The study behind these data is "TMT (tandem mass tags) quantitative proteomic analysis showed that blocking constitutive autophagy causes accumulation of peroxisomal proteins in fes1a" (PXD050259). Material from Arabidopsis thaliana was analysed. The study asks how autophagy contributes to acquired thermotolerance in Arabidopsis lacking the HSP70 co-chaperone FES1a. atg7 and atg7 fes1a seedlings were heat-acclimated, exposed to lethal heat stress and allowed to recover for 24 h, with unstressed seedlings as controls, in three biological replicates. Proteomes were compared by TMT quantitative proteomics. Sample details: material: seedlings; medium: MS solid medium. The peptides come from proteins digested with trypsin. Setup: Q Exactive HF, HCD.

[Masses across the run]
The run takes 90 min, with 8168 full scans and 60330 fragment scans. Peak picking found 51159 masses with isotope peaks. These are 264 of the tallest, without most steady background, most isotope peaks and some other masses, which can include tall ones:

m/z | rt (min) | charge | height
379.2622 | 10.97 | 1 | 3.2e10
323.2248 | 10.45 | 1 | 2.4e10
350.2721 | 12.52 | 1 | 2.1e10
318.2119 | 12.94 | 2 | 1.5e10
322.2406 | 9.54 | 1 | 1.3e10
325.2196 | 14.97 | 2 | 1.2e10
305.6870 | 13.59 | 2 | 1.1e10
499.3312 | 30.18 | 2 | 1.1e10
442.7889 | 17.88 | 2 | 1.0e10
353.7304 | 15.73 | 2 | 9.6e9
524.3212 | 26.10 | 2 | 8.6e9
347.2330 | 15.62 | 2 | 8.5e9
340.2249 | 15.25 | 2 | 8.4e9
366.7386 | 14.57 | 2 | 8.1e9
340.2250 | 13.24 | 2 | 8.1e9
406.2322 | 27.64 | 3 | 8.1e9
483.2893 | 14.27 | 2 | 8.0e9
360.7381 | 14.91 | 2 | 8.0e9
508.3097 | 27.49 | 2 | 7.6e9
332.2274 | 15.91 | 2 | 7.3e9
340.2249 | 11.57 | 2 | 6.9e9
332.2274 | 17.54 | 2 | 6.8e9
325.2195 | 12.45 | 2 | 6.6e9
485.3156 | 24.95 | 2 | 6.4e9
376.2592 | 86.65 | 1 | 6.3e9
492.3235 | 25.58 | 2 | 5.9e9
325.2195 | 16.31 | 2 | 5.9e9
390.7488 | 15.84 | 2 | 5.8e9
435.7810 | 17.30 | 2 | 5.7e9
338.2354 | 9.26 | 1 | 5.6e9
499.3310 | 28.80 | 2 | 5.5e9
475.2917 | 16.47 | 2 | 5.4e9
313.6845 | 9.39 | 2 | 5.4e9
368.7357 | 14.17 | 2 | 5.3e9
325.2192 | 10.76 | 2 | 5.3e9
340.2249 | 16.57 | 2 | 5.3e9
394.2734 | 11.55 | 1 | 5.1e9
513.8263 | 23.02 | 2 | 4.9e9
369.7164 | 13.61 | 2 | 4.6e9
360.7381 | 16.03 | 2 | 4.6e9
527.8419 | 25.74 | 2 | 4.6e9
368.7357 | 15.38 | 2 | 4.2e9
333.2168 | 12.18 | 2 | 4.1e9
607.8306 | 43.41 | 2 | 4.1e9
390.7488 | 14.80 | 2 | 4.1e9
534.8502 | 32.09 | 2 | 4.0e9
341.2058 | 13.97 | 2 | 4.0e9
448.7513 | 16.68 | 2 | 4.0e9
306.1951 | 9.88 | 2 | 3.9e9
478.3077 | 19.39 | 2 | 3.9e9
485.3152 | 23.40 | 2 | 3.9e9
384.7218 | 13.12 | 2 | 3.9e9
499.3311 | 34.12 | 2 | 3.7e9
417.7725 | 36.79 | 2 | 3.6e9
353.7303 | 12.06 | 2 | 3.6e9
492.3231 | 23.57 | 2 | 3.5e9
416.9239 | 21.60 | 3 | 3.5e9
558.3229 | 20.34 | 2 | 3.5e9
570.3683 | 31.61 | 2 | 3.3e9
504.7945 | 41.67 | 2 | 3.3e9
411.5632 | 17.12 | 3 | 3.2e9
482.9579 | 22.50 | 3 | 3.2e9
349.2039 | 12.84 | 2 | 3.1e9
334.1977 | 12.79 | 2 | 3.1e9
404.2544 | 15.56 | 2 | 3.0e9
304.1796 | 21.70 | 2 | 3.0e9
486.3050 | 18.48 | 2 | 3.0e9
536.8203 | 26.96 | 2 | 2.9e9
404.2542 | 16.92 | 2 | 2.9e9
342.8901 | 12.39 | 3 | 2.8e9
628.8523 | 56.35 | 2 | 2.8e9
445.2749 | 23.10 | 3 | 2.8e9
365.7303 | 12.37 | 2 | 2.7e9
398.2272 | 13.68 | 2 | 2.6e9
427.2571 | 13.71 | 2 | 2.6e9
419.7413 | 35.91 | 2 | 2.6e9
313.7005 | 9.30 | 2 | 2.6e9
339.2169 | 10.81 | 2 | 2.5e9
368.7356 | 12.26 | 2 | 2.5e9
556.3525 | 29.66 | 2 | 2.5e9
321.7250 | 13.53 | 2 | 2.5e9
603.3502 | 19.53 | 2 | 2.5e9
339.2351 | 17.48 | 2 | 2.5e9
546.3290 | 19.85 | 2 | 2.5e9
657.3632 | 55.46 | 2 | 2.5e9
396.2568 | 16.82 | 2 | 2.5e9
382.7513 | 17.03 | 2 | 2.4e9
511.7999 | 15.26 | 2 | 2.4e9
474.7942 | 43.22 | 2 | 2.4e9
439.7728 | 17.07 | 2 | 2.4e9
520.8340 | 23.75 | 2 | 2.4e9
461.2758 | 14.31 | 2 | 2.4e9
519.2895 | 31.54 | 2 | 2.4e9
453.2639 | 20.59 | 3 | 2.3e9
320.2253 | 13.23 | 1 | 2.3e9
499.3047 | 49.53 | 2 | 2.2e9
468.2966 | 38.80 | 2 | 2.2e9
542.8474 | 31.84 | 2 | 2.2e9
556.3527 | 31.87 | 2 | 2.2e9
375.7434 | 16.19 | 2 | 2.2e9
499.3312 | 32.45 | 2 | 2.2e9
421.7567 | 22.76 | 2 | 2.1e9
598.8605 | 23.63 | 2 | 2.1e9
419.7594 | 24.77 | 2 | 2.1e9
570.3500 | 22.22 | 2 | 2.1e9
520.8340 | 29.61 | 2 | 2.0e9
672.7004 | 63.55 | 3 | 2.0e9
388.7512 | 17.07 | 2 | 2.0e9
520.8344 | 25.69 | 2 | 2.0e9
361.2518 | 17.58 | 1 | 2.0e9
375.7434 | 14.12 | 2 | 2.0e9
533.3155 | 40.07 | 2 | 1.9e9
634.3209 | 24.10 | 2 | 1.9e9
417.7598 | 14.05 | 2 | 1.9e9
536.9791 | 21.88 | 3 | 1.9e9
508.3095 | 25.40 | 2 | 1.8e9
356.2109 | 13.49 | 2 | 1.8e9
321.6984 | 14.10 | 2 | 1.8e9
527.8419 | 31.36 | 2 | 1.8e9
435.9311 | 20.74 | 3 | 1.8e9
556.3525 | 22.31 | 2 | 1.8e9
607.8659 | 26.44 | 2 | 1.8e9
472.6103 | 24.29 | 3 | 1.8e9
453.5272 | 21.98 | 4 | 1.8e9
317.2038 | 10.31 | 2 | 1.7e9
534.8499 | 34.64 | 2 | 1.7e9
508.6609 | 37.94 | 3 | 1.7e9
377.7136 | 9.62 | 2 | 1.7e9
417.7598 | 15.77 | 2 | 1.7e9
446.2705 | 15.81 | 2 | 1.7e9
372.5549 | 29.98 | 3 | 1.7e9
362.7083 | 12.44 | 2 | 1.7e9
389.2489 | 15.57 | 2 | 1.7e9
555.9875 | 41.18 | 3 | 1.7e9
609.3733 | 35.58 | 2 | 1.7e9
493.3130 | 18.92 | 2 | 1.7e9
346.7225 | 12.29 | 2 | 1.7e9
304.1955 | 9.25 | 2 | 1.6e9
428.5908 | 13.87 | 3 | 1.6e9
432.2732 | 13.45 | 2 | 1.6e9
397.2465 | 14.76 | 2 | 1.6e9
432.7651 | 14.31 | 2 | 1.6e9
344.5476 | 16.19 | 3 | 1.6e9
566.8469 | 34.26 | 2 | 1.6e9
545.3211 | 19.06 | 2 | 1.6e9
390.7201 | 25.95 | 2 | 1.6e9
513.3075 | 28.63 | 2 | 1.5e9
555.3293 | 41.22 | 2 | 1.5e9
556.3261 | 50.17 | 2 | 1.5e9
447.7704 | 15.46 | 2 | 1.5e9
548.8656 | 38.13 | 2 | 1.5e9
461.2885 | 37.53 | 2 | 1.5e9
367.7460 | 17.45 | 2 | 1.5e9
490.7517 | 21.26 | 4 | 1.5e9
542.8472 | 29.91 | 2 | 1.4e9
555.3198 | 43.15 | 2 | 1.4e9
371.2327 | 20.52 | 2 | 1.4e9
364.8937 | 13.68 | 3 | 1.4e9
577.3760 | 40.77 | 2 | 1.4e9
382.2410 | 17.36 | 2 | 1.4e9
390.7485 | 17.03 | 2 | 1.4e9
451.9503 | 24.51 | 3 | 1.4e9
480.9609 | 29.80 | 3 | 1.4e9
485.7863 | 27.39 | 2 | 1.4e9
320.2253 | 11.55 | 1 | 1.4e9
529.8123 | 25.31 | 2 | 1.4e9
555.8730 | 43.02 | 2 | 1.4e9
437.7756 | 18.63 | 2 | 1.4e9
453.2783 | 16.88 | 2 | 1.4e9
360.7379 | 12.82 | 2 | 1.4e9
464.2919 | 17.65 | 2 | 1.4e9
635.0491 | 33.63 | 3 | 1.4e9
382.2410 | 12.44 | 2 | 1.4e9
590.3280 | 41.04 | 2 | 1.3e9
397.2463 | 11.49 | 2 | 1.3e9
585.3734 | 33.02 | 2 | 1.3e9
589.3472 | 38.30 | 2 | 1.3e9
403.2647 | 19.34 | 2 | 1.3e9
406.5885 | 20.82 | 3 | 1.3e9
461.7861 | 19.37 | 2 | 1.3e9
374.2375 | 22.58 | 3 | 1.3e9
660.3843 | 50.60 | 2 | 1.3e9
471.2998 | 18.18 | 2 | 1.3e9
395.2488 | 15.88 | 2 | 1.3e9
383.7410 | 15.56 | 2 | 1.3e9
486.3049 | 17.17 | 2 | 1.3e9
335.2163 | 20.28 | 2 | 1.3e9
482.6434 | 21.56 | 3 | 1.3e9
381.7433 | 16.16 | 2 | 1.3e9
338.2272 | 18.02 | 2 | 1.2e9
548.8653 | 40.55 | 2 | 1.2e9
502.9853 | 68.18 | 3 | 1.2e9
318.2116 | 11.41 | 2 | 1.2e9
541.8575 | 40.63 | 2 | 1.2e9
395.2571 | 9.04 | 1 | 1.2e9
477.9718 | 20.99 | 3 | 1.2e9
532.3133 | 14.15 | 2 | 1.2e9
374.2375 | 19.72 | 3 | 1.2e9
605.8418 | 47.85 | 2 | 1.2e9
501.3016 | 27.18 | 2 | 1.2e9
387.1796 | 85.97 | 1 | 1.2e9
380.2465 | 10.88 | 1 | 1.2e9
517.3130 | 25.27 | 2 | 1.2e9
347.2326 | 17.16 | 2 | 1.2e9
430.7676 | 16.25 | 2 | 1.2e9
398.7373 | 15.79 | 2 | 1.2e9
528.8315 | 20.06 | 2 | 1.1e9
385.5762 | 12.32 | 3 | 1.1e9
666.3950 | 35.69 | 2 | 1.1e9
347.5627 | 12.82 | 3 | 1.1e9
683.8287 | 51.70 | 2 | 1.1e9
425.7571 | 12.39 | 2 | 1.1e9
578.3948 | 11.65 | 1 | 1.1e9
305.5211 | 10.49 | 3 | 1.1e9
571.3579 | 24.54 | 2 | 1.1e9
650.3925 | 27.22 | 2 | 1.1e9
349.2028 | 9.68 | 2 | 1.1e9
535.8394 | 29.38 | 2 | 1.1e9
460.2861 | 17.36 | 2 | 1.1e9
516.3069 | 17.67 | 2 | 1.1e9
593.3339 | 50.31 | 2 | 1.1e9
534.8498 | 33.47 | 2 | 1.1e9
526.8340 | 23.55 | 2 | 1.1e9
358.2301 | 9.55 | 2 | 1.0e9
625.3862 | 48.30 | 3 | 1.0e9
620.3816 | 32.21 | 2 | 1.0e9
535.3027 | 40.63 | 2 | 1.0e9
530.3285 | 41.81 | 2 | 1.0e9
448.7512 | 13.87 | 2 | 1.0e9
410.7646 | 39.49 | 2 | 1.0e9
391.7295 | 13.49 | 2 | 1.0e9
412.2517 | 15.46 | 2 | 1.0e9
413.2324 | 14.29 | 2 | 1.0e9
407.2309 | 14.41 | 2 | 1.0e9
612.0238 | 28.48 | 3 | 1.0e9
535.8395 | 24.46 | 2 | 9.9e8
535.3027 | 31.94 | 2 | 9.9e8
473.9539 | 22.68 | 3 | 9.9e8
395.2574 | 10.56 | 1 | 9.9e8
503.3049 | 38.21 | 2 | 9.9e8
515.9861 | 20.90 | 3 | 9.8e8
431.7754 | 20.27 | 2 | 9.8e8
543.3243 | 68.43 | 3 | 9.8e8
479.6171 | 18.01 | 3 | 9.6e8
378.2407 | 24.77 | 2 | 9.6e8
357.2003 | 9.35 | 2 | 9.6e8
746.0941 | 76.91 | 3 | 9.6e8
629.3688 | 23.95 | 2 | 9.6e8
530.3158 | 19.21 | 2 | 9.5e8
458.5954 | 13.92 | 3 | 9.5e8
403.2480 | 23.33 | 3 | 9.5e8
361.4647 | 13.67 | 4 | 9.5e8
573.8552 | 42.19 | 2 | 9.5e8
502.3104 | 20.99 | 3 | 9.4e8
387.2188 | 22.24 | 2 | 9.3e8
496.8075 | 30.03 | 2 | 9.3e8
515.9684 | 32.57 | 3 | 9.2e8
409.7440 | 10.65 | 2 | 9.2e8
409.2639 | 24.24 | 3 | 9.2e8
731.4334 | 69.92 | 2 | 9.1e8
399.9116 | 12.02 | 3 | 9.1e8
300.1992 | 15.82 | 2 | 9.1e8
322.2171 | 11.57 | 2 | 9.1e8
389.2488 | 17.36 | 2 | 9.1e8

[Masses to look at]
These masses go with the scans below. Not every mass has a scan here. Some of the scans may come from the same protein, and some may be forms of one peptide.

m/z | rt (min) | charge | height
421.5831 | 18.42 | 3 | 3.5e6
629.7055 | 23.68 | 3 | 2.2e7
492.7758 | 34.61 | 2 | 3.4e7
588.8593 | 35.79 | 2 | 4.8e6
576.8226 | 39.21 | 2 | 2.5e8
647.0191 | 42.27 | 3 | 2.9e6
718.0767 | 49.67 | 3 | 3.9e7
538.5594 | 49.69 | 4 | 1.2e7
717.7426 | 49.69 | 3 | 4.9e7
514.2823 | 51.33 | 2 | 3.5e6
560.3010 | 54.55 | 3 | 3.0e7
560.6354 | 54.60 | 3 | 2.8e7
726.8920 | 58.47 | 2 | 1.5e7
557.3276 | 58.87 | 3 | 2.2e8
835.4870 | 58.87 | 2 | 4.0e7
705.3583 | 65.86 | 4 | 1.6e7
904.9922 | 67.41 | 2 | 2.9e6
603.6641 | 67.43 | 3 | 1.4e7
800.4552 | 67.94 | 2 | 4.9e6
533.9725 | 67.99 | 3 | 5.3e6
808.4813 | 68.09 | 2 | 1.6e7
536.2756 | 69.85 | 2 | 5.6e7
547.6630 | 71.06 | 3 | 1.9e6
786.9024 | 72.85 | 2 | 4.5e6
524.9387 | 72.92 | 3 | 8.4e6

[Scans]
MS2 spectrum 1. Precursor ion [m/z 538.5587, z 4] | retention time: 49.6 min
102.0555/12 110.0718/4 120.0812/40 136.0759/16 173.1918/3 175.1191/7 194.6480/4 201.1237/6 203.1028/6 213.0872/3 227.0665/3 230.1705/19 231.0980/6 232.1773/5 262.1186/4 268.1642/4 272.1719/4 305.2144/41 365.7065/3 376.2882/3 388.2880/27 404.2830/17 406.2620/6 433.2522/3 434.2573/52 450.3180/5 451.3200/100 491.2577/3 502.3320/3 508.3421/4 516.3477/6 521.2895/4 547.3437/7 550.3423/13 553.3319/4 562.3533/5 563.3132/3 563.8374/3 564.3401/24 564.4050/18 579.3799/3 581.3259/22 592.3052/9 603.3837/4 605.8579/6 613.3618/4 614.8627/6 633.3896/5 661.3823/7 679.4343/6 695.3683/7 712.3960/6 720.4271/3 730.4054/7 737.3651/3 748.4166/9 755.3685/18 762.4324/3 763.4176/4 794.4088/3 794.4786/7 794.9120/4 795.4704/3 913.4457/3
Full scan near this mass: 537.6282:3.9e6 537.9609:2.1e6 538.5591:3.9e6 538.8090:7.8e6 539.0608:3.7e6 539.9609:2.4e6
Plausible peptides:
1. (tmtpro)-EFNK(tmtpro)TEDDLK(tmtpro) | 99%
Protein: 26S proteasome regulatory subunit S10B homolog B (RPT4B, Q9MAK9) (or a close relative)
Fragment assignments: 451.3200 (y1); 564.4050 (y2); 679.4343 (y3); 434.2573 (b1); 581.3259 (b2); 695.3683 (b3); 564.3401 (b4++); 614.8627 (b5++); 794.4088 (b8++); 563.3132 (b2-H2O); 605.8579 (b5-H2O++); 406.2620 (a1); 553.3319 (a2); 203.1028 (int(TE-CO)); 213.0872 (int(TE-H2O)); 231.0980 (int(TE)); 262.1186 (int(FN)); 795.4704 (int(FNK(tmtpro)T)); 102.0555 (immonium E); 120.0812 (immonium F); 305.2144 (whole tag); 794.9120 (b8++ iso1)
Probable co-eluting peptide: (tmtpro)-ELNSIYTQTSR [z=3] - 175.1191 (y1); 491.2577 (y4); 547.3437 (b2); 592.3052 (y5); 661.3823 (b3); 748.4166 (b4); 755.3685 (y6)

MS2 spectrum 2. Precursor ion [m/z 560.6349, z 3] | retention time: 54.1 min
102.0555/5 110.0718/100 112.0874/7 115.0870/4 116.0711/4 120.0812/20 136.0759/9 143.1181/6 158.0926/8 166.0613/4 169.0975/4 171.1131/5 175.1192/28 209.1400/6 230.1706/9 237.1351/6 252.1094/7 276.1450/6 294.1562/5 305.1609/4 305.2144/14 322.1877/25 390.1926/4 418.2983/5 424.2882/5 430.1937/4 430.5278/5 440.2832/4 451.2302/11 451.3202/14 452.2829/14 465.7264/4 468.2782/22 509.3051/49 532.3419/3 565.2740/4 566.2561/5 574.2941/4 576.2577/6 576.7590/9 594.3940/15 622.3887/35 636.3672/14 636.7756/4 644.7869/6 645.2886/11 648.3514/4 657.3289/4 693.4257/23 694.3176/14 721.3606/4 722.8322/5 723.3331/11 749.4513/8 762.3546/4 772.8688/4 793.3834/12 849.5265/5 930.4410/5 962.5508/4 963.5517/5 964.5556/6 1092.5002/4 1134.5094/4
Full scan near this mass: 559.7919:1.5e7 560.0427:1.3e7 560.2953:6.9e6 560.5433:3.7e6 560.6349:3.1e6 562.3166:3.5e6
Plausible peptides:
1. (tmtpro)-YPALHVEENFR selected as M+1 | 98%
Protein: Porphobilinogen deaminase, chloroplastic (HEMC, Q43316)
Fragment assignments: 175.1192 (y1); 322.1877 (y2); 565.2740 (y4); 694.3176 (y5); 793.3834 (y6); 930.4410 (y7); 465.7264 (y7++); 468.2782 (b1); 636.3672 (b3); 749.4513 (b4); 158.0926 (y1-NH3); 305.1609 (y2-NH3); 440.2832 (a1); 169.0975 (int(PA)); 209.1400 (int(HV-CO)); 237.1351 (int(HV)); 102.0555 (immonium E); 110.0718 (immonium H); 112.0874 (immonium R-NH3); 120.0812 (immonium F); 136.0759 (immonium Y); 305.2144 (whole tag)

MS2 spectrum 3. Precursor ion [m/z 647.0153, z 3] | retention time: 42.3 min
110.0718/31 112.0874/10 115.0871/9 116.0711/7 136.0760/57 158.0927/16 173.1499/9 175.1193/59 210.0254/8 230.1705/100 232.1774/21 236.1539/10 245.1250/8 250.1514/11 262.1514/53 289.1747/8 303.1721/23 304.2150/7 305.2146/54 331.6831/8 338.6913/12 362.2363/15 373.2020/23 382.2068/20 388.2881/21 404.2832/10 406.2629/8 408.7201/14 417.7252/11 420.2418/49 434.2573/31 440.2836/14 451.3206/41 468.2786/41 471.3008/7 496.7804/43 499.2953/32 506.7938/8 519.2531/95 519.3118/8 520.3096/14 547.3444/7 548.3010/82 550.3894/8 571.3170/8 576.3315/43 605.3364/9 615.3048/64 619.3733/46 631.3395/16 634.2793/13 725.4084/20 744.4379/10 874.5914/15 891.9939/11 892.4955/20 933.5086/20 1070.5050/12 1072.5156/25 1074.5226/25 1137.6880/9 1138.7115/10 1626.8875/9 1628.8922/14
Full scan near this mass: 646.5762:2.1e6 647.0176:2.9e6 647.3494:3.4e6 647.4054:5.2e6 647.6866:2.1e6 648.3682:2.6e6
Plausible peptides:
1. (tmtpro)-YYLK(tmtpro)EDGAESR | 90%
Protein: Monosaccharide-sensing protein 1 (MSSP1, Q96290)
Fragment assignments: 175.1193 (y1); 262.1514 (y2); 519.2531 (y5); 634.2793 (y6); 468.2786 (b1); 631.3395 (b2); 158.0927 (y1-NH3); 245.1250 (y2-NH3); 440.2836 (a1); 112.0874 (immonium R-NH3); 136.0760 (immonium Y); 305.2146 (whole tag)

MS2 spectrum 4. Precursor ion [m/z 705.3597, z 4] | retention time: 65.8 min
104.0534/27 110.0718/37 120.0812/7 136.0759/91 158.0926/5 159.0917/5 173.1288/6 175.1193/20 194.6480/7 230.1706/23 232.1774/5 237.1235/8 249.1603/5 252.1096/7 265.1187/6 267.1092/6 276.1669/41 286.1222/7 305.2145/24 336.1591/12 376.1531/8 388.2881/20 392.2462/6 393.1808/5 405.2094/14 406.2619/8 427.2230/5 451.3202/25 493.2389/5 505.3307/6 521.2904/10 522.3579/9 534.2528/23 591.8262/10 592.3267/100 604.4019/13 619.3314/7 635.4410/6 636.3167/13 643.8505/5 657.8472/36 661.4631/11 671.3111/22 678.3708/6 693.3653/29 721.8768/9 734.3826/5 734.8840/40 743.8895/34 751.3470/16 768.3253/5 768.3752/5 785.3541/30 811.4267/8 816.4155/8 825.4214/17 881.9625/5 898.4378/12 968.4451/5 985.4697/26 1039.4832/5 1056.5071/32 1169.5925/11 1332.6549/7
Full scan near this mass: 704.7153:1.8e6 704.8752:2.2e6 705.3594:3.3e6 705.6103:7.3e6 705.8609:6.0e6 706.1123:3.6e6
Plausible peptides:
1. (tmtpro)-TDDDK(tmtpro)MATYLASLNHEETR | 99%
Protein: Porphobilinogen deaminase, chloroplastic (HEMC, Q43316)
Fragment assignments: 175.1193 (y1); 276.1669 (y2); 405.2094 (y3); 534.2528 (y4); 671.3111 (y5); 336.1591 (y5++); 785.3541 (y6); 393.1808 (y6++); 898.4378 (y7); 985.4697 (y8); 493.2389 (y8++); 1056.5071 (y9); 1169.5925 (y10); 1332.6549 (y11); 406.2619 (b1); 521.2904 (b2); 636.3167 (b3); 751.3470 (b4); 592.3267 (b5++); 657.8472 (b6++); 693.3653 (b7++); 743.8895 (b8++); 825.4214 (b9++); 881.9625 (b10++); 158.0926 (y1-NH3); 768.3253 (y6-NH3); 968.4451 (y8-NH3); 1039.4832 (y9-NH3); 734.8840 (b8-H2O++); 816.4155 (b9-H2O++); 237.1235 (int(TY-CO)); 252.1096 (int(NH)); 265.1187 (int(TY)); 267.1092 (int(HE)); 104.0534 (immonium M); 110.0718 (immonium H); 136.0759 (immonium Y); 305.2145 (whole tag)

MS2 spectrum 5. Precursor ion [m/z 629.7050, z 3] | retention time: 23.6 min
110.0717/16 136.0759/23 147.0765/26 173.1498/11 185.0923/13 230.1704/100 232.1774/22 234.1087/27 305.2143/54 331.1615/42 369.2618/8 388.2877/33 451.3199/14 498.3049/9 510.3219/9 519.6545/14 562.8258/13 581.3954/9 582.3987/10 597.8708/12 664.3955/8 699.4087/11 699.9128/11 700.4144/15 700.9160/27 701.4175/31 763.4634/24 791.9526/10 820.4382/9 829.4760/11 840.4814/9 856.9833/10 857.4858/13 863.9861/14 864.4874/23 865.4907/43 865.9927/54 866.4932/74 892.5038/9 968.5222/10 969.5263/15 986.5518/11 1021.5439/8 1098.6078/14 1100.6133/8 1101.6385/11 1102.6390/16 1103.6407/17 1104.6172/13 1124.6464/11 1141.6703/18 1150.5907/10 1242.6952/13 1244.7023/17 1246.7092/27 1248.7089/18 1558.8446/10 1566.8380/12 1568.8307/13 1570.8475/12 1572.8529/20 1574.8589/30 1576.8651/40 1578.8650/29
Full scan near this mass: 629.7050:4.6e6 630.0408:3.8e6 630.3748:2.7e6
Plausible peptides:
1. (tmtpro)-K(tmtpro)EEEK(tmtpro)PSQ | 90%
Protein: Mitochondrial pyruvate carrier 1 (MPC1, Q949R9)
Fragment assignments: 147.0765 (y1); 234.1087 (y2); 331.1615 (y3); 763.4634 (y4); 892.5038 (y5); 1021.5439 (y6); 1150.5907 (y7); 369.2618 (b1++); 498.3049 (b3++); 1124.6464 (b4); 562.8258 (b4++); 305.2143 (whole tag)

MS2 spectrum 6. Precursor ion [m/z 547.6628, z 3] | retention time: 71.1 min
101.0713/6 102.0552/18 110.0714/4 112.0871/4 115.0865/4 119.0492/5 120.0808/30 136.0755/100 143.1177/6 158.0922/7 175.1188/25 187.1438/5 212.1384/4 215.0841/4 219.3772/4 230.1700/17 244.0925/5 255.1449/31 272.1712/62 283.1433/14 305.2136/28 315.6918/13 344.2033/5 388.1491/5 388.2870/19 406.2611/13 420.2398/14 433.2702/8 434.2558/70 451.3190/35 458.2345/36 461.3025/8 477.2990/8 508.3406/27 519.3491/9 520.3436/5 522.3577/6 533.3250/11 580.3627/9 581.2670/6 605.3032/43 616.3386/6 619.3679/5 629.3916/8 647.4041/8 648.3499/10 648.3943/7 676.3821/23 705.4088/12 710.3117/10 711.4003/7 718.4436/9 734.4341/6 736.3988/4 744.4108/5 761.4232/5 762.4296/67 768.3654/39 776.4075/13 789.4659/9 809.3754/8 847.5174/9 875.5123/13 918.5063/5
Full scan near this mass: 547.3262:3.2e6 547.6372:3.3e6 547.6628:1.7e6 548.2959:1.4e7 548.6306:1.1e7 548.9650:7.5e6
Plausible peptides: unassigned
Several fragments fit a peptide of similar m/z: (tmtpro)-ELTGGIYFGEPR [z=3] - 175.1188 (y1); 272.1712 (y2); 458.2345 (y4); 605.3032 (y5); 705.4088 (b4); 762.4296 (b5); 768.3654 (y6); 875.5123 (b6)

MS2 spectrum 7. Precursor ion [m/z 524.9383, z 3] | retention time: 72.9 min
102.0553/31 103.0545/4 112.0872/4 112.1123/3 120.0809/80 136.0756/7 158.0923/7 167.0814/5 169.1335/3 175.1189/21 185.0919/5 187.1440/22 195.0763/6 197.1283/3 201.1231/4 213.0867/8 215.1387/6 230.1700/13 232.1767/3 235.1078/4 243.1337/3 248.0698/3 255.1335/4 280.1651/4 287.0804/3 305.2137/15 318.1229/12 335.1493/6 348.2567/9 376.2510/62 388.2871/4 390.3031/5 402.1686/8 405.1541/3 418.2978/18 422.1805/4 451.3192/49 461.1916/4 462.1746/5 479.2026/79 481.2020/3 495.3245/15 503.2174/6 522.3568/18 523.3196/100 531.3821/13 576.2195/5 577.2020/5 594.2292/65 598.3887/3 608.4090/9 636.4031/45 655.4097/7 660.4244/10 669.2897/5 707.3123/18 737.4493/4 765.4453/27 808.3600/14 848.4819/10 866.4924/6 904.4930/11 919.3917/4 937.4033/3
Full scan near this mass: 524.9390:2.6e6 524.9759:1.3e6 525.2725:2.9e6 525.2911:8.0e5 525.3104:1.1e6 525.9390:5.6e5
Plausible peptides:
1. (tmtpro)-AFLETLDGSC(cam)R | 99%
Protein: Porphobilinogen deaminase, chloroplastic (HEMC, Q43316)
Fragment assignments: 175.1189 (y1); 335.1493 (y2); 422.1805 (y3); 479.2026 (y4); 594.2292 (y5); 707.3123 (y6); 808.3600 (y7); 937.4033 (y8); 376.2510 (b1); 523.3196 (b2); 636.4031 (b3); 765.4453 (b4); 866.4924 (b5); 158.0923 (y1-NH3); 318.1229 (y2-NH3); 405.1541 (y3-NH3); 461.1916 (y4-H2O); 462.1746 (y4-NH3); 576.2195 (y5-H2O); 577.2020 (y5-NH3); 919.3917 (y8-H2O); 848.4819 (b5-H2O); 348.2567 (a1); 495.3245 (a2); 608.4090 (a3); 737.4493 (a4); 187.1440 (int(TL-CO)); 197.1283 (int(TL-H2O)); 215.1387 (int(TL)); 243.1337 (int(LE)); 248.0698 (int(SC(cam))); 102.0553 (immonium E); 112.0872 (immonium R-NH3); 120.0809 (immonium F); 305.2137 (whole tag)

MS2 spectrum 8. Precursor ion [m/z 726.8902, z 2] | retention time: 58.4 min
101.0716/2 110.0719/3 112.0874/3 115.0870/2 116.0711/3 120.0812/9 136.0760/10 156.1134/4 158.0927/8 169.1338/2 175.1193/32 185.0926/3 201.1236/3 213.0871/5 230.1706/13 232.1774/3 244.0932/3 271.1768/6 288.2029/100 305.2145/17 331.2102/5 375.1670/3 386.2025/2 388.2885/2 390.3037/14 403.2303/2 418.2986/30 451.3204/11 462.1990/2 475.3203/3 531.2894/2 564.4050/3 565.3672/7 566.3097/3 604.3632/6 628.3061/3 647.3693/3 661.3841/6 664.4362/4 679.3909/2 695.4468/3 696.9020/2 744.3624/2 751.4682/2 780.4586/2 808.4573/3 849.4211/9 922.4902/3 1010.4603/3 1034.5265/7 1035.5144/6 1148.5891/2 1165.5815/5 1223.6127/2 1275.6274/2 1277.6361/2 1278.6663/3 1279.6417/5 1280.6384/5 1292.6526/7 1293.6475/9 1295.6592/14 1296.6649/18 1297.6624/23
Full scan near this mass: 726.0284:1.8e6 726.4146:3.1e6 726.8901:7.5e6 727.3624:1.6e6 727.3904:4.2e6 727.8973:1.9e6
Plausible peptides:
1. (tmtpro)-LGEGFNGADLR | 99%
Protein: 26S proteasome regulatory subunit S10B homolog B (RPT4B, Q9MAK9)
Fragment assignments: 175.1193 (y1); 288.2029 (y2); 403.2303 (y3); 531.2894 (y5); 849.4211 (y8); 418.2986 (b1); 475.3203 (b2); 604.3632 (b3); 661.3841 (b4); 808.4573 (b5); 922.4902 (b6); 1165.5815 (b9); 1278.6663 (b10); 158.0927 (y1-NH3); 271.1768 (y2-NH3); 386.2025 (y3-NH3); 628.3061 (y6-NH3); 390.3037 (a1); 780.4586 (a5); 244.0932 (int(GEG)); 112.0874 (immonium R-NH3); 120.0812 (immonium F); 305.2145 (whole tag)

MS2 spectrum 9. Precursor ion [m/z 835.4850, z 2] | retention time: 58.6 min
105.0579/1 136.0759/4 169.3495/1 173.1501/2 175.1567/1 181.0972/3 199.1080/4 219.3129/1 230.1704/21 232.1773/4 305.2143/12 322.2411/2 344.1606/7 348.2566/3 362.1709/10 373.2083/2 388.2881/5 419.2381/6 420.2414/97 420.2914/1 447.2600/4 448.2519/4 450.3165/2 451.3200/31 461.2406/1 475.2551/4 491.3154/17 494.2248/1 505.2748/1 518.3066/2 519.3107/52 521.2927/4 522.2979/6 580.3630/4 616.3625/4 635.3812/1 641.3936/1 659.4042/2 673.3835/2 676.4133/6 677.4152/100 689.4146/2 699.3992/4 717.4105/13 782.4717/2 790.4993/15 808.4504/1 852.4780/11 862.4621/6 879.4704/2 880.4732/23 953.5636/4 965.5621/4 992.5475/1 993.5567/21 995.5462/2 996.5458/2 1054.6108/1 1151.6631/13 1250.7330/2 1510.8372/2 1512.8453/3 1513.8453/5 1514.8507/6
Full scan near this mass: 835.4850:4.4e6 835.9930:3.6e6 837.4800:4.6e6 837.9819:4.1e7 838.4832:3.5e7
Plausible peptides:
1. (tmtpro)-DVPTYLPEK(tmtpro) | 99%
Protein: Porphobilinogen deaminase, chloroplastic (HEMC, Q43316)
Fragment assignments: 451.3200 (y1); 580.3630 (y2); 677.4152 (y3); 790.4993 (y4); 953.5636 (y5); 1054.6108 (y6); 1151.6631 (y7); 1250.7330 (y8); 420.2414 (b1); 519.3107 (b2); 616.3625 (b3); 717.4105 (b4); 880.4732 (b5); 993.5567 (b6); 659.4042 (y3-H2O); 699.3992 (b4-H2O); 862.4621 (b5-H2O); 491.3154 (a2); 689.4146 (a4); 852.4780 (a5); 965.5621 (a6); 181.0972 (int(PT-H2O)); 199.1080 (int(PT)); 344.1606 (int(PTY-H2O)); 362.1709 (int(PTY)); 461.2406 (int(VPTY)); 475.2551 (int(PTYL)); 136.0759 (immonium Y); 305.2143 (whole tag)

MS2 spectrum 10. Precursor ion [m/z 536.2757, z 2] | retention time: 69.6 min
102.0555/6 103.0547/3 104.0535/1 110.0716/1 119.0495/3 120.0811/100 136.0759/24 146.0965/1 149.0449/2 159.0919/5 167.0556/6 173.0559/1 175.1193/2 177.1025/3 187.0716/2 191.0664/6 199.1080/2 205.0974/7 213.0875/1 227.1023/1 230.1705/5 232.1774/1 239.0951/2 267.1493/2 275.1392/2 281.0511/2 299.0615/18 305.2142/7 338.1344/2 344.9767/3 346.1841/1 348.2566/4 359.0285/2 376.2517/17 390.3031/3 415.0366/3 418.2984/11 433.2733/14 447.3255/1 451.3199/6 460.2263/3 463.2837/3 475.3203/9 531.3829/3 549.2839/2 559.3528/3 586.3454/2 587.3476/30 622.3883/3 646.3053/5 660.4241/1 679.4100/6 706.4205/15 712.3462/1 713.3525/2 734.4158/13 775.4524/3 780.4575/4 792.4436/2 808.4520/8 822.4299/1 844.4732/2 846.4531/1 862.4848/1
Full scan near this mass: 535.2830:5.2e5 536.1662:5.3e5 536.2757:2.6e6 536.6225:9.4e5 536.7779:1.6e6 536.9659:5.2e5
Plausible peptides:
1. (tmtpro)-AGPGFFGN(deam) | 98%
Protein: Porphobilinogen deaminase, chloroplastic (HEMC, Q43316)
Fragment assignments: 191.0664 (y2); 338.1344 (y3); 376.2517 (b1); 433.2733 (b2); 587.3476 (b4); 734.4158 (b5); 173.0559 (y2-H2O); 348.2566 (a1); 559.3528 (a4); 706.4205 (a5); 177.1025 (int(GF-CO)); 205.0974 (int(GF)); 120.0811 (immonium F); 305.2142 (whole tag)

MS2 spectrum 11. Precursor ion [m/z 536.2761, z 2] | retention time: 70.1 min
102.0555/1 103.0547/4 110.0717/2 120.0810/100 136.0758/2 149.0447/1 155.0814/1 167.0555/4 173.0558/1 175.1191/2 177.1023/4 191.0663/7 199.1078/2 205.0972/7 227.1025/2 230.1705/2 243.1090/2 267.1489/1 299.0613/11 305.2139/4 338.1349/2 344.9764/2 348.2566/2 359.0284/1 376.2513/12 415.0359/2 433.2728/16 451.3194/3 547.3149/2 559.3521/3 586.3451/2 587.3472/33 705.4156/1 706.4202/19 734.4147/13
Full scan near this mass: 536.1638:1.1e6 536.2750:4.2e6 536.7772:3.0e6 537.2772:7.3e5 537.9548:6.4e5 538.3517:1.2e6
Same precursor as scan 10. Shared peaks include that scan's b1, b2, b4, b5, y2 and y3.
Plausible peptides:
1. (tmtpro)-AGPGFFGN(deam) | 98%
Protein: Porphobilinogen deaminase, chloroplastic (HEMC, Q43316)
Fragment assignments: 191.0663 (y2); 338.1349 (y3); 376.2513 (b1); 433.2728 (b2); 587.3472 (b4); 734.4147 (b5); 173.0558 (y2-H2O); 348.2566 (a1); 559.3521 (a4); 706.4202 (a5); 155.0814 (int(GP)); 177.1023 (int(GF-CO)); 205.0972 (int(GF)); 120.0810 (immonium F); 305.2139 (whole tag)

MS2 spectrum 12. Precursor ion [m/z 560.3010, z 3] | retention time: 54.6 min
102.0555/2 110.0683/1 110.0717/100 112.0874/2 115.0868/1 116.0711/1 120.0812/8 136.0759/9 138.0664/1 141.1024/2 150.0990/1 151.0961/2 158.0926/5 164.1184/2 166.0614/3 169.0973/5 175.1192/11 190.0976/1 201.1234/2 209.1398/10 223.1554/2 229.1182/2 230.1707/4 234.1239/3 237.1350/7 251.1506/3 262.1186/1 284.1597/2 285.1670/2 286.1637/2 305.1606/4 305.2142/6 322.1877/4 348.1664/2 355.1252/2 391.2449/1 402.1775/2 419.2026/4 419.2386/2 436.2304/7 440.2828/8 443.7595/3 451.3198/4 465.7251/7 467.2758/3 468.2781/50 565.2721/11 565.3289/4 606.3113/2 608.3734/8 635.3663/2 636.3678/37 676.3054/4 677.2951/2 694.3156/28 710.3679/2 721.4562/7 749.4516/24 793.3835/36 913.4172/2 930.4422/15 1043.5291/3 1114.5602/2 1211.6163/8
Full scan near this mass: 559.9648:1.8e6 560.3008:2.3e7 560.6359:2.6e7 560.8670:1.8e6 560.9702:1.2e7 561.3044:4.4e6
Plausible peptides:
1. (tmtpro)-YPALHVEENFR | 99%
Protein: Porphobilinogen deaminase, chloroplastic (HEMC, Q43316)
Fragment assignments: 175.1192 (y1); 322.1877 (y2); 436.2304 (y3); 565.2721 (y4); 694.3156 (y5); 793.3835 (y6); 930.4422 (y7); 465.7251 (y7++); 1043.5291 (y8); 1114.5602 (y9); 1211.6163 (y10); 606.3113 (y10++); 468.2781 (b1); 565.3289 (b2); 636.3678 (b3); 749.4516 (b4); 443.7595 (b5++); 158.0926 (y1-NH3); 305.1606 (y2-NH3); 419.2026 (y3-NH3); 676.3054 (y5-H2O); 677.2951 (y5-NH3); 913.4172 (y7-NH3); 440.2828 (a1); 608.3734 (a3); 721.4562 (a4); 141.1024 (int(PA-CO)); 169.0973 (int(PA)); 201.1234 (int(VE-CO)); 209.1398 (int(HV-CO)); 223.1554 (int(LH-CO)); 229.1182 (int(VE)); 234.1239 (int(NF-CO)); 237.1350 (int(HV)); 251.1506 (int(LH)); 262.1186 (int(NF)); 419.2386 (int(PALH)); 102.0555 (immonium E); 110.0717 (immonium H); 112.0874 (immonium R-NH3); 120.0812 (immonium F); 136.0759 (immonium Y); 305.2142 (whole tag)

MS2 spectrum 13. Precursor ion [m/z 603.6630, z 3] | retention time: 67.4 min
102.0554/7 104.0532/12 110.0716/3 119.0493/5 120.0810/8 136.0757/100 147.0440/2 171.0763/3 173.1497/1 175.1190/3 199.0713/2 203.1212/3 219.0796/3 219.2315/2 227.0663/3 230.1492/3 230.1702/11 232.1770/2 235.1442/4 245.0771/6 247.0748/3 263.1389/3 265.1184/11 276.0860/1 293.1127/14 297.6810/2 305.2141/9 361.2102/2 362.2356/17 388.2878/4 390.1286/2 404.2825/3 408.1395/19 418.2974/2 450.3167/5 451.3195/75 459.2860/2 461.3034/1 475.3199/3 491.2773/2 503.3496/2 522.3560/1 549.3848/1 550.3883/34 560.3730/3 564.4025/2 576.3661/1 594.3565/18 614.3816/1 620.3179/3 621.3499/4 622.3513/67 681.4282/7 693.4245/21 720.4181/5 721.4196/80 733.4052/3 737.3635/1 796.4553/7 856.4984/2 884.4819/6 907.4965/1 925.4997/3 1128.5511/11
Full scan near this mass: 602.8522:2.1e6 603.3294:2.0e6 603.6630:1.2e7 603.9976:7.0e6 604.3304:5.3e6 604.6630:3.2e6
Plausible peptides:
1. (tmtpro)-GPYVYEDMVK(tmtpro) | 99%
Protein: Porphobilinogen deaminase, chloroplastic (HEMC, Q43316)
Fragment assignments: 451.3195 (y1); 550.3883 (y2); 681.4282 (y3); 796.4553 (y4); 925.4997 (y5); 362.2356 (b1); 459.2860 (b2); 622.3513 (b3); 721.4196 (b4); 884.4819 (b5); 1128.5511 (b7); 594.3565 (a3); 693.4245 (a4); 219.0796 (int(DM-CO)); 227.0663 (int(ED-H2O)); 235.1442 (int(YV-CO)); 245.0771 (int(ED)); 247.0748 (int(DM)); 263.1389 (int(YV)); 265.1184 (int(YE-CO)); 293.1127 (int(YE)); 390.1286 (int(YED-H2O)); 408.1395 (int(YED)); 102.0554 (immonium E); 104.0532 (immonium M); 136.0757 (immonium Y); 305.2141 (whole tag)

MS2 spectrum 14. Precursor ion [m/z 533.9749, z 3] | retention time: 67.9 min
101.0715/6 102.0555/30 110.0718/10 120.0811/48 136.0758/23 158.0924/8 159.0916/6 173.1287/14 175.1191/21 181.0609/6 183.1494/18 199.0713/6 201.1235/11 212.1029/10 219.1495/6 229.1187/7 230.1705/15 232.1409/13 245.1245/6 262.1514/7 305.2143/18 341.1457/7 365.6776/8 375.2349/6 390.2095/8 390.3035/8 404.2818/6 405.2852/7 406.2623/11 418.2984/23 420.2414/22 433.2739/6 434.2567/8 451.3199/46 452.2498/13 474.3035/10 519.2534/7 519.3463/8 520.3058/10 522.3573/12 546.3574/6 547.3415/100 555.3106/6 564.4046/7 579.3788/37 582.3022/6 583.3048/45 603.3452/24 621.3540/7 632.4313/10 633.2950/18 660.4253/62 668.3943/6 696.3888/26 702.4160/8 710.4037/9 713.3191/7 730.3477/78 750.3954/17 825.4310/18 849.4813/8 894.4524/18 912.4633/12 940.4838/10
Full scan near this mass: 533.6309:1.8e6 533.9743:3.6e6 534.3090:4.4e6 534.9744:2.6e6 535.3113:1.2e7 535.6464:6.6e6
Plausible peptides:
1. (tmtpro)-IEIPLPNEQSR | 99%
Protein: 26S proteasome regulatory subunit S10B homolog B (RPT4B, Q9MAK9) (or a close relative)
Fragment assignments: 175.1191 (y1); 262.1514 (y2); 390.2095 (y3); 519.2534 (y4); 633.2950 (y5); 730.3477 (y6); 365.6776 (y6++); 940.4838 (y8); 418.2984 (b1); 547.3415 (b2); 660.4253 (b3); 158.0924 (y1-NH3); 245.1245 (y2-NH3); 713.3191 (y6-NH3); 390.3035 (a1); 519.3463 (a2); 632.4313 (a3); 212.1029 (int(PN)); 341.1457 (int(PNE)); 101.0715 (immonium Q); 102.0555 (immonium E); 305.2143 (whole tag)
Probable co-eluting peptide: (tmtpro)-TNTEFVEVLSR [z=3] - 375.2349 (y3); 474.3035 (y4); 520.3058 (b2); 603.3452 (y5); 621.3540 (b3); 702.4160 (y6); 750.3954 (b4); 849.4813 (y7)

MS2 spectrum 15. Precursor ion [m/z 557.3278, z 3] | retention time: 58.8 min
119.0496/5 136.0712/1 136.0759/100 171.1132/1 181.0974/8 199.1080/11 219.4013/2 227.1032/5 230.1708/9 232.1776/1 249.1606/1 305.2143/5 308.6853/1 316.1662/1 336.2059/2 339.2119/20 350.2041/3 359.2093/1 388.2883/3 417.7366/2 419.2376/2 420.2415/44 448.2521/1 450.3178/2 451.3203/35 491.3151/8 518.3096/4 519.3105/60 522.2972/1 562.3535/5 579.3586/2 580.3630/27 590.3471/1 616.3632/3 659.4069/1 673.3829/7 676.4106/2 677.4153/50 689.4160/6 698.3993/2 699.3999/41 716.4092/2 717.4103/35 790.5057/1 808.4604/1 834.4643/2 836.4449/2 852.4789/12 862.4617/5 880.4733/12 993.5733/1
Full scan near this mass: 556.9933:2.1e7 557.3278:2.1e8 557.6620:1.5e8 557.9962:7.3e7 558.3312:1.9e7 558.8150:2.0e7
The same neutral mass as scan 9, at another charge and at about the same time. The peaks in common include scan 9's b2, b3, b4, b5, y1, y2, y3 and y4.
Plausible peptides:
1. (tmtpro)-DVPTYLPEK(tmtpro) | 99%
Protein: Porphobilinogen deaminase, chloroplastic (HEMC, Q43316)
Fragment assignments: 451.3203 (y1); 580.3630 (y2); 677.4153 (y3); 339.2119 (y3++); 790.5057 (y4); 420.2415 (b1); 519.3105 (b2); 616.3632 (b3); 717.4103 (b4); 880.4733 (b5); 562.3535 (y2-H2O); 659.4069 (y3-H2O); 699.3999 (b4-H2O); 862.4617 (b5-H2O); 491.3151 (a2); 689.4160 (a4); 852.4789 (a5); 171.1132 (int(PT-CO)); 181.0974 (int(PT-H2O)); 199.1080 (int(PT)); 227.1032 (int(PE)); 136.0759 (immonium Y); 305.2143 (whole tag)

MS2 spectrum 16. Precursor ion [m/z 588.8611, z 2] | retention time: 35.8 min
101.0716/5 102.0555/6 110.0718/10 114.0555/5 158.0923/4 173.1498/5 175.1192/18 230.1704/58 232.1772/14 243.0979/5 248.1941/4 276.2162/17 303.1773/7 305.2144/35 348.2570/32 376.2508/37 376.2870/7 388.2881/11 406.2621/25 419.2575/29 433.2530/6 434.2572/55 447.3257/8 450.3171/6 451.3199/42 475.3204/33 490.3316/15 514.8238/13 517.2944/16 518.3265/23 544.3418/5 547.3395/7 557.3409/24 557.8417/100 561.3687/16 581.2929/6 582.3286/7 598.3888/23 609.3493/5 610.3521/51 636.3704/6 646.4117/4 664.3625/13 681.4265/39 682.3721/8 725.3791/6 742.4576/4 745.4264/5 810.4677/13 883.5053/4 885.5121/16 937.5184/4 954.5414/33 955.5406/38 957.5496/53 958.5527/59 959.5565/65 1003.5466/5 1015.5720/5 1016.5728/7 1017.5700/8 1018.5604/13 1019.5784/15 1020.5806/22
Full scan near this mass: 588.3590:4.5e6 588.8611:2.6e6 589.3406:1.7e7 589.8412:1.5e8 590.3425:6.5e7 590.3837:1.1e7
Plausible peptides: unidentified

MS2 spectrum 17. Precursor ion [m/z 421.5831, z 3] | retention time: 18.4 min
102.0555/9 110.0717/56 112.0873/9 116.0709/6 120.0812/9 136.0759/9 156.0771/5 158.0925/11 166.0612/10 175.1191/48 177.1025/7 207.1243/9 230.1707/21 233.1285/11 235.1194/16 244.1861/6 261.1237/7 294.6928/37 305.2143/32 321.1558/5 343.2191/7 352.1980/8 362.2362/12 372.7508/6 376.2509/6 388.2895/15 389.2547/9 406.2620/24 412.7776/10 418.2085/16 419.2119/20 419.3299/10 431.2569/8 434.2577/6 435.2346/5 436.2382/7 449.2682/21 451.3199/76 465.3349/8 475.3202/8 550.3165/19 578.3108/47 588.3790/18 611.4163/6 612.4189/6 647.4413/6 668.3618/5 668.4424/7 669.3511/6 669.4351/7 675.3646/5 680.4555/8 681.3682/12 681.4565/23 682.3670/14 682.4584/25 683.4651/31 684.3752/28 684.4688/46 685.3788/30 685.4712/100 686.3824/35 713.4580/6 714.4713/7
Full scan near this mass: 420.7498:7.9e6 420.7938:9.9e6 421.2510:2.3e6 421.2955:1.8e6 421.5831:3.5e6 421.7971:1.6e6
Plausible peptides: no reliable match

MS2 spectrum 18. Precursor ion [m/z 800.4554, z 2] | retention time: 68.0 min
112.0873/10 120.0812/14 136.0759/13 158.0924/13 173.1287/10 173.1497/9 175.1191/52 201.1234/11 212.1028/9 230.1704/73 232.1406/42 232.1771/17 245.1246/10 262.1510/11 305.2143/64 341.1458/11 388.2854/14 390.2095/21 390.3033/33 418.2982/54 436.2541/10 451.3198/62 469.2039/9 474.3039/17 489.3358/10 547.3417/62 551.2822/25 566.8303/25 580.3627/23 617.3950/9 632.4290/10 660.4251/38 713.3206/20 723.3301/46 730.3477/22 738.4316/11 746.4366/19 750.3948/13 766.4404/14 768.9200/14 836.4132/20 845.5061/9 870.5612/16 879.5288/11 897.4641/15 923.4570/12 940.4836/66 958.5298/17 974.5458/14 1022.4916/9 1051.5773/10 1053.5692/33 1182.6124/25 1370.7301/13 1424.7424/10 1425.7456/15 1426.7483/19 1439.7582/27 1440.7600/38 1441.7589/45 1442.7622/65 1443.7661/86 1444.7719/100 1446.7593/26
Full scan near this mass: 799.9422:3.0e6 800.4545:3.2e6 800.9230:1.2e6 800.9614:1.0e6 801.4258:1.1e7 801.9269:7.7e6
Same neutral mass as scan 14, at another charge and at about the same time. Shared peaks include scan 14's b1, b2, b3, y1, y2, y3, y6 and y8.
Plausible peptides:
1. (tmtpro)-IEIPLPNEQSR | 99%
Protein: 26S proteasome regulatory subunit S10B homolog B (RPT4B, Q9MAK9) (or a close relative)
Fragment assignments: 175.1191 (y1); 262.1510 (y2); 390.2095 (y3); 730.3477 (y6); 940.4836 (y8); 1053.5692 (y9); 1182.6124 (y10); 418.2982 (b1); 547.3417 (b2); 660.4251 (b3); 870.5612 (b5); 158.0924 (y1-NH3); 245.1246 (y2-NH3); 713.3206 (y6-NH3); 923.4570 (y8-NH3); 390.3033 (a1); 632.4290 (a3); 341.1458 (int(PNE)); 469.2039 (int(PNEQ)); 551.2822 (int(PLPNE)); 112.0873 (immonium R-NH3); 305.2143 (whole tag)

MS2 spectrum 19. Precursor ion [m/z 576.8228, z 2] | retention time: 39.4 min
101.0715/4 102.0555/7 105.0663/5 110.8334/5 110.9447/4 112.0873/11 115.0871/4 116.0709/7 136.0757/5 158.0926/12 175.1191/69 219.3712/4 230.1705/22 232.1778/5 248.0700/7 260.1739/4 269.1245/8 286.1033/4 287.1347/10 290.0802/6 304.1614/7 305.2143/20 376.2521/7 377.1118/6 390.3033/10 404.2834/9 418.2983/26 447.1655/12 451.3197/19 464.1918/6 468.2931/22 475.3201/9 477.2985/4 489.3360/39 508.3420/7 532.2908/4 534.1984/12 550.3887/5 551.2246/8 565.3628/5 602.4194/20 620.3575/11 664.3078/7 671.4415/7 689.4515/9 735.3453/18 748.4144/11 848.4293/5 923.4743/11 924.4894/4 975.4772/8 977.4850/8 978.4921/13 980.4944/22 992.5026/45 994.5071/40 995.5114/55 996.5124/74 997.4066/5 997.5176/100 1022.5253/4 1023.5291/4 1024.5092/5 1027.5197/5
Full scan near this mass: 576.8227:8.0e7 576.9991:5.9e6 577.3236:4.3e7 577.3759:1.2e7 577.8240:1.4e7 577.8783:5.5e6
Plausible peptides:
1. (tmtpro)-LAISC(cam)ER | 95%
Protein: Porphobilinogen deaminase, chloroplastic (HEMC, Q43316)
Fragment assignments: 175.1191 (y1); 304.1614 (y2); 464.1918 (y3); 551.2246 (y4); 664.3078 (y5); 735.3453 (y6); 418.2983 (b1); 489.3360 (b2); 602.4194 (b3); 689.4515 (b4); 158.0926 (y1-NH3); 287.1347 (y2-NH3); 447.1655 (y3-NH3); 534.1984 (y4-NH3); 671.4415 (b4-H2O); 390.3033 (a1); 377.1118 (int(SC(cam)E)); 102.0555 (immonium E); 112.0873 (immonium R-NH3); 305.2143 (whole tag)

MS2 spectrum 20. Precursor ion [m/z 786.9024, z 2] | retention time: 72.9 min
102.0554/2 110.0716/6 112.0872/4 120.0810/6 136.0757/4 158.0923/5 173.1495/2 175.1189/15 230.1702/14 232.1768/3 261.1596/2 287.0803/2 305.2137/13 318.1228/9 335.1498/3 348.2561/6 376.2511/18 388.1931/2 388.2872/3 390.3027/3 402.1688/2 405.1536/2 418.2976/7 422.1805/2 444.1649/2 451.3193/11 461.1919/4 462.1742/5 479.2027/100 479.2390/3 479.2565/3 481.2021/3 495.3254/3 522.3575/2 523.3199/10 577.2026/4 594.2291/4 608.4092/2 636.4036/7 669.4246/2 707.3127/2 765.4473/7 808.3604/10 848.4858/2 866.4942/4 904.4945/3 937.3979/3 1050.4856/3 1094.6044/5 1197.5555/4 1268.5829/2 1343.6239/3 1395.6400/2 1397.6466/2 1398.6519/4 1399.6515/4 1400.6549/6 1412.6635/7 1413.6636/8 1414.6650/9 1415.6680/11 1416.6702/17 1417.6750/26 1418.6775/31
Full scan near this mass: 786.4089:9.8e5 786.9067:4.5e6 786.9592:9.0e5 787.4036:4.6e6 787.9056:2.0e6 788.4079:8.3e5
Same neutral mass as scan 7, at another charge and at about the same time. Shared peaks include scan 7's y1, y2, y3, y4, y5, y6, y7 and y8.
Plausible peptides:
1. (tmtpro)-AFLETLDGSC(cam)R | 99%
Protein: Porphobilinogen deaminase, chloroplastic (HEMC, Q43316)
Fragment assignments: 175.1189 (y1); 335.1498 (y2); 422.1805 (y3); 479.2027 (y4); 594.2291 (y5); 707.3127 (y6); 808.3604 (y7); 937.3979 (y8); 1050.4856 (y9); 1197.5555 (y10); 376.2511 (b1); 523.3199 (b2); 636.4036 (b3); 765.4473 (b4); 866.4942 (b5); 1094.6044 (b7); 158.0923 (y1-NH3); 318.1228 (y2-NH3); 405.1536 (y3-NH3); 461.1919 (y4-H2O); 462.1742 (y4-NH3); 577.2026 (y5-NH3); 848.4858 (b5-H2O); 348.2561 (a1); 495.3254 (a2); 608.4092 (a3); 261.1596 (int(FL)); 102.0554 (immonium E); 112.0872 (immonium R-NH3); 120.0810 (immonium F); 305.2137 (whole tag)

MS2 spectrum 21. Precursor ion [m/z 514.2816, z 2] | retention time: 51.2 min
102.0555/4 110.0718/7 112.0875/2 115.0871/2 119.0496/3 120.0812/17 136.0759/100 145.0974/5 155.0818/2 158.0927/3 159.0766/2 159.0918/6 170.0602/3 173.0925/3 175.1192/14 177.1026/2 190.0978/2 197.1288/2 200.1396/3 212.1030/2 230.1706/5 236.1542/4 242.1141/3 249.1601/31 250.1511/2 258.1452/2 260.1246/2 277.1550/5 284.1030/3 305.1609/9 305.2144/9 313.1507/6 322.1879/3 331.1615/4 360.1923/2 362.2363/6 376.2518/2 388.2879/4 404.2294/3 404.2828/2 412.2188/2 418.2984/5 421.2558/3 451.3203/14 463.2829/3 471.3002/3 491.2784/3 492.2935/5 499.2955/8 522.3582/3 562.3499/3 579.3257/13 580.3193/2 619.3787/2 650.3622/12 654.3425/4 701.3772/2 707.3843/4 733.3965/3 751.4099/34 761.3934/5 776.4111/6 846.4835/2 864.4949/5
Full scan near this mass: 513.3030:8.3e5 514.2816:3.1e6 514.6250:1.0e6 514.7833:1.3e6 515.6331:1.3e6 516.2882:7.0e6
Plausible peptides: unknown

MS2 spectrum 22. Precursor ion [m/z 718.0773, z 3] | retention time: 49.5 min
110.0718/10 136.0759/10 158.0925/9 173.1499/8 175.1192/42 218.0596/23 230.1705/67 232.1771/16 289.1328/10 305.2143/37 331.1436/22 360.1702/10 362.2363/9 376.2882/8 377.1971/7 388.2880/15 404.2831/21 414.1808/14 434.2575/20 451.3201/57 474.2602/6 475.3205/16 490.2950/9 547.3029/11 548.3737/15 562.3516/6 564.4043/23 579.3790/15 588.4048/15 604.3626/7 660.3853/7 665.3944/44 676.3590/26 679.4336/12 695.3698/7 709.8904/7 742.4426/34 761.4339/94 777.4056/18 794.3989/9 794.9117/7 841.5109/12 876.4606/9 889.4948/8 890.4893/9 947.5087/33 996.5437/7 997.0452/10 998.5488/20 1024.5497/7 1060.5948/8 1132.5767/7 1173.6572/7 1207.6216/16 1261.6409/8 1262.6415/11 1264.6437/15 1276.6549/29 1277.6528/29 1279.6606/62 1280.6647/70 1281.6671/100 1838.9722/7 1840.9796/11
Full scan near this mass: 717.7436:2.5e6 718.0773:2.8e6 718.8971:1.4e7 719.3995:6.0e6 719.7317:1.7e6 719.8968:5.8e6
Plausible peptides:
1. (tmtpro)-EFNK(tmtpro)TEDDLK(tmtpro) selected as M+1 | 90%
Protein: 26S proteasome regulatory subunit S10B homolog B (RPT4B, Q9MAK9) (or a close relative)
Fragment assignments: 451.3201 (y1); 564.4043 (y2); 679.4336 (y3); 1024.5497 (y6); 434.2575 (b1); 695.3698 (b3); 305.2143 (whole tag)

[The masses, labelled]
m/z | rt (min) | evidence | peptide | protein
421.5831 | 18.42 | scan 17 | not assigned | -
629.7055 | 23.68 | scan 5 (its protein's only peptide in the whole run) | (tmtpro)-K(tmtpro)EEEK(tmtpro)PSQ | MPC1 (rests on one peptide)
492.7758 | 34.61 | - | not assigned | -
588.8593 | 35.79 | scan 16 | not assigned | -
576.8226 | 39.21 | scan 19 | (tmtpro)-LAISC(cam)ER | HEMC
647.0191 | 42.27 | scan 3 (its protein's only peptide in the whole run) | (tmtpro)-YYLK(tmtpro)EDGAESR | MSSP1 (rests on one peptide)
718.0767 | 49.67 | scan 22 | (tmtpro)-EFNK(tmtpro)TEDDLK(tmtpro) selected as M+1 | RPT4B (or a close relative)
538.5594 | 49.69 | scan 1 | (tmtpro)-EFNK(tmtpro)TEDDLK(tmtpro) | RPT4B (or a close relative)
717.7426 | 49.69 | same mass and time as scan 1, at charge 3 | (tmtpro)-EFNK(tmtpro)TEDDLK(tmtpro) | RPT4B (or a close relative)
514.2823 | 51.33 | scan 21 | not assigned | -
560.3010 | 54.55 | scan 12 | (tmtpro)-YPALHVEENFR | HEMC
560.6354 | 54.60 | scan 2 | (tmtpro)-YPALHVEENFR selected as M+1 | HEMC
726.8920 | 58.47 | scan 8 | (tmtpro)-LGEGFNGADLR | RPT4B
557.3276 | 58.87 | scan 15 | (tmtpro)-DVPTYLPEK(tmtpro) | HEMC
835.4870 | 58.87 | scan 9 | (tmtpro)-DVPTYLPEK(tmtpro) | HEMC
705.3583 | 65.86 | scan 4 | (tmtpro)-TDDDK(tmtpro)MATYLASLNHEETR | HEMC
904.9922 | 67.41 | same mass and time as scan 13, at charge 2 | (tmtpro)-GPYVYEDMVK(tmtpro) | HEMC
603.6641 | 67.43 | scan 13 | (tmtpro)-GPYVYEDMVK(tmtpro) | HEMC
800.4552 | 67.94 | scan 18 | (tmtpro)-IEIPLPNEQSR | RPT4B (or a close relative)
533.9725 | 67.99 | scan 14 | (tmtpro)-IEIPLPNEQSR | RPT4B (or a close relative)
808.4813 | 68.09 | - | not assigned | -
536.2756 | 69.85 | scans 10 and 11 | (tmtpro)-AGPGFFGN(deam) | HEMC
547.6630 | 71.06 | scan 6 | not assigned | -
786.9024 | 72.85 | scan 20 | (tmtpro)-AFLETLDGSC(cam)R | HEMC
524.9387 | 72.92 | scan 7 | (tmtpro)-AFLETLDGSC(cam)R | HEMC

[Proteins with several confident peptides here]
- Scans 1, 8, 14, 18 and 22: 3 peptides of 26S proteasome regulatory subunit S10B homolog B (RPT4B, Q9MAK9). These scans cover residues 45-54, 305-315 and 340-350 of its 399 residues. 2 of the peptides could also come from a close relative.
- Scans 2, 4, 7, 9, 10, 11, 12, 13, 15, 19 and 20: 7 peptides of Porphobilinogen deaminase, chloroplastic (HEMC, Q43316). These scans cover residues 157-165, 213-223, 281-317, 353-362 and 375-382 of its 382 residues.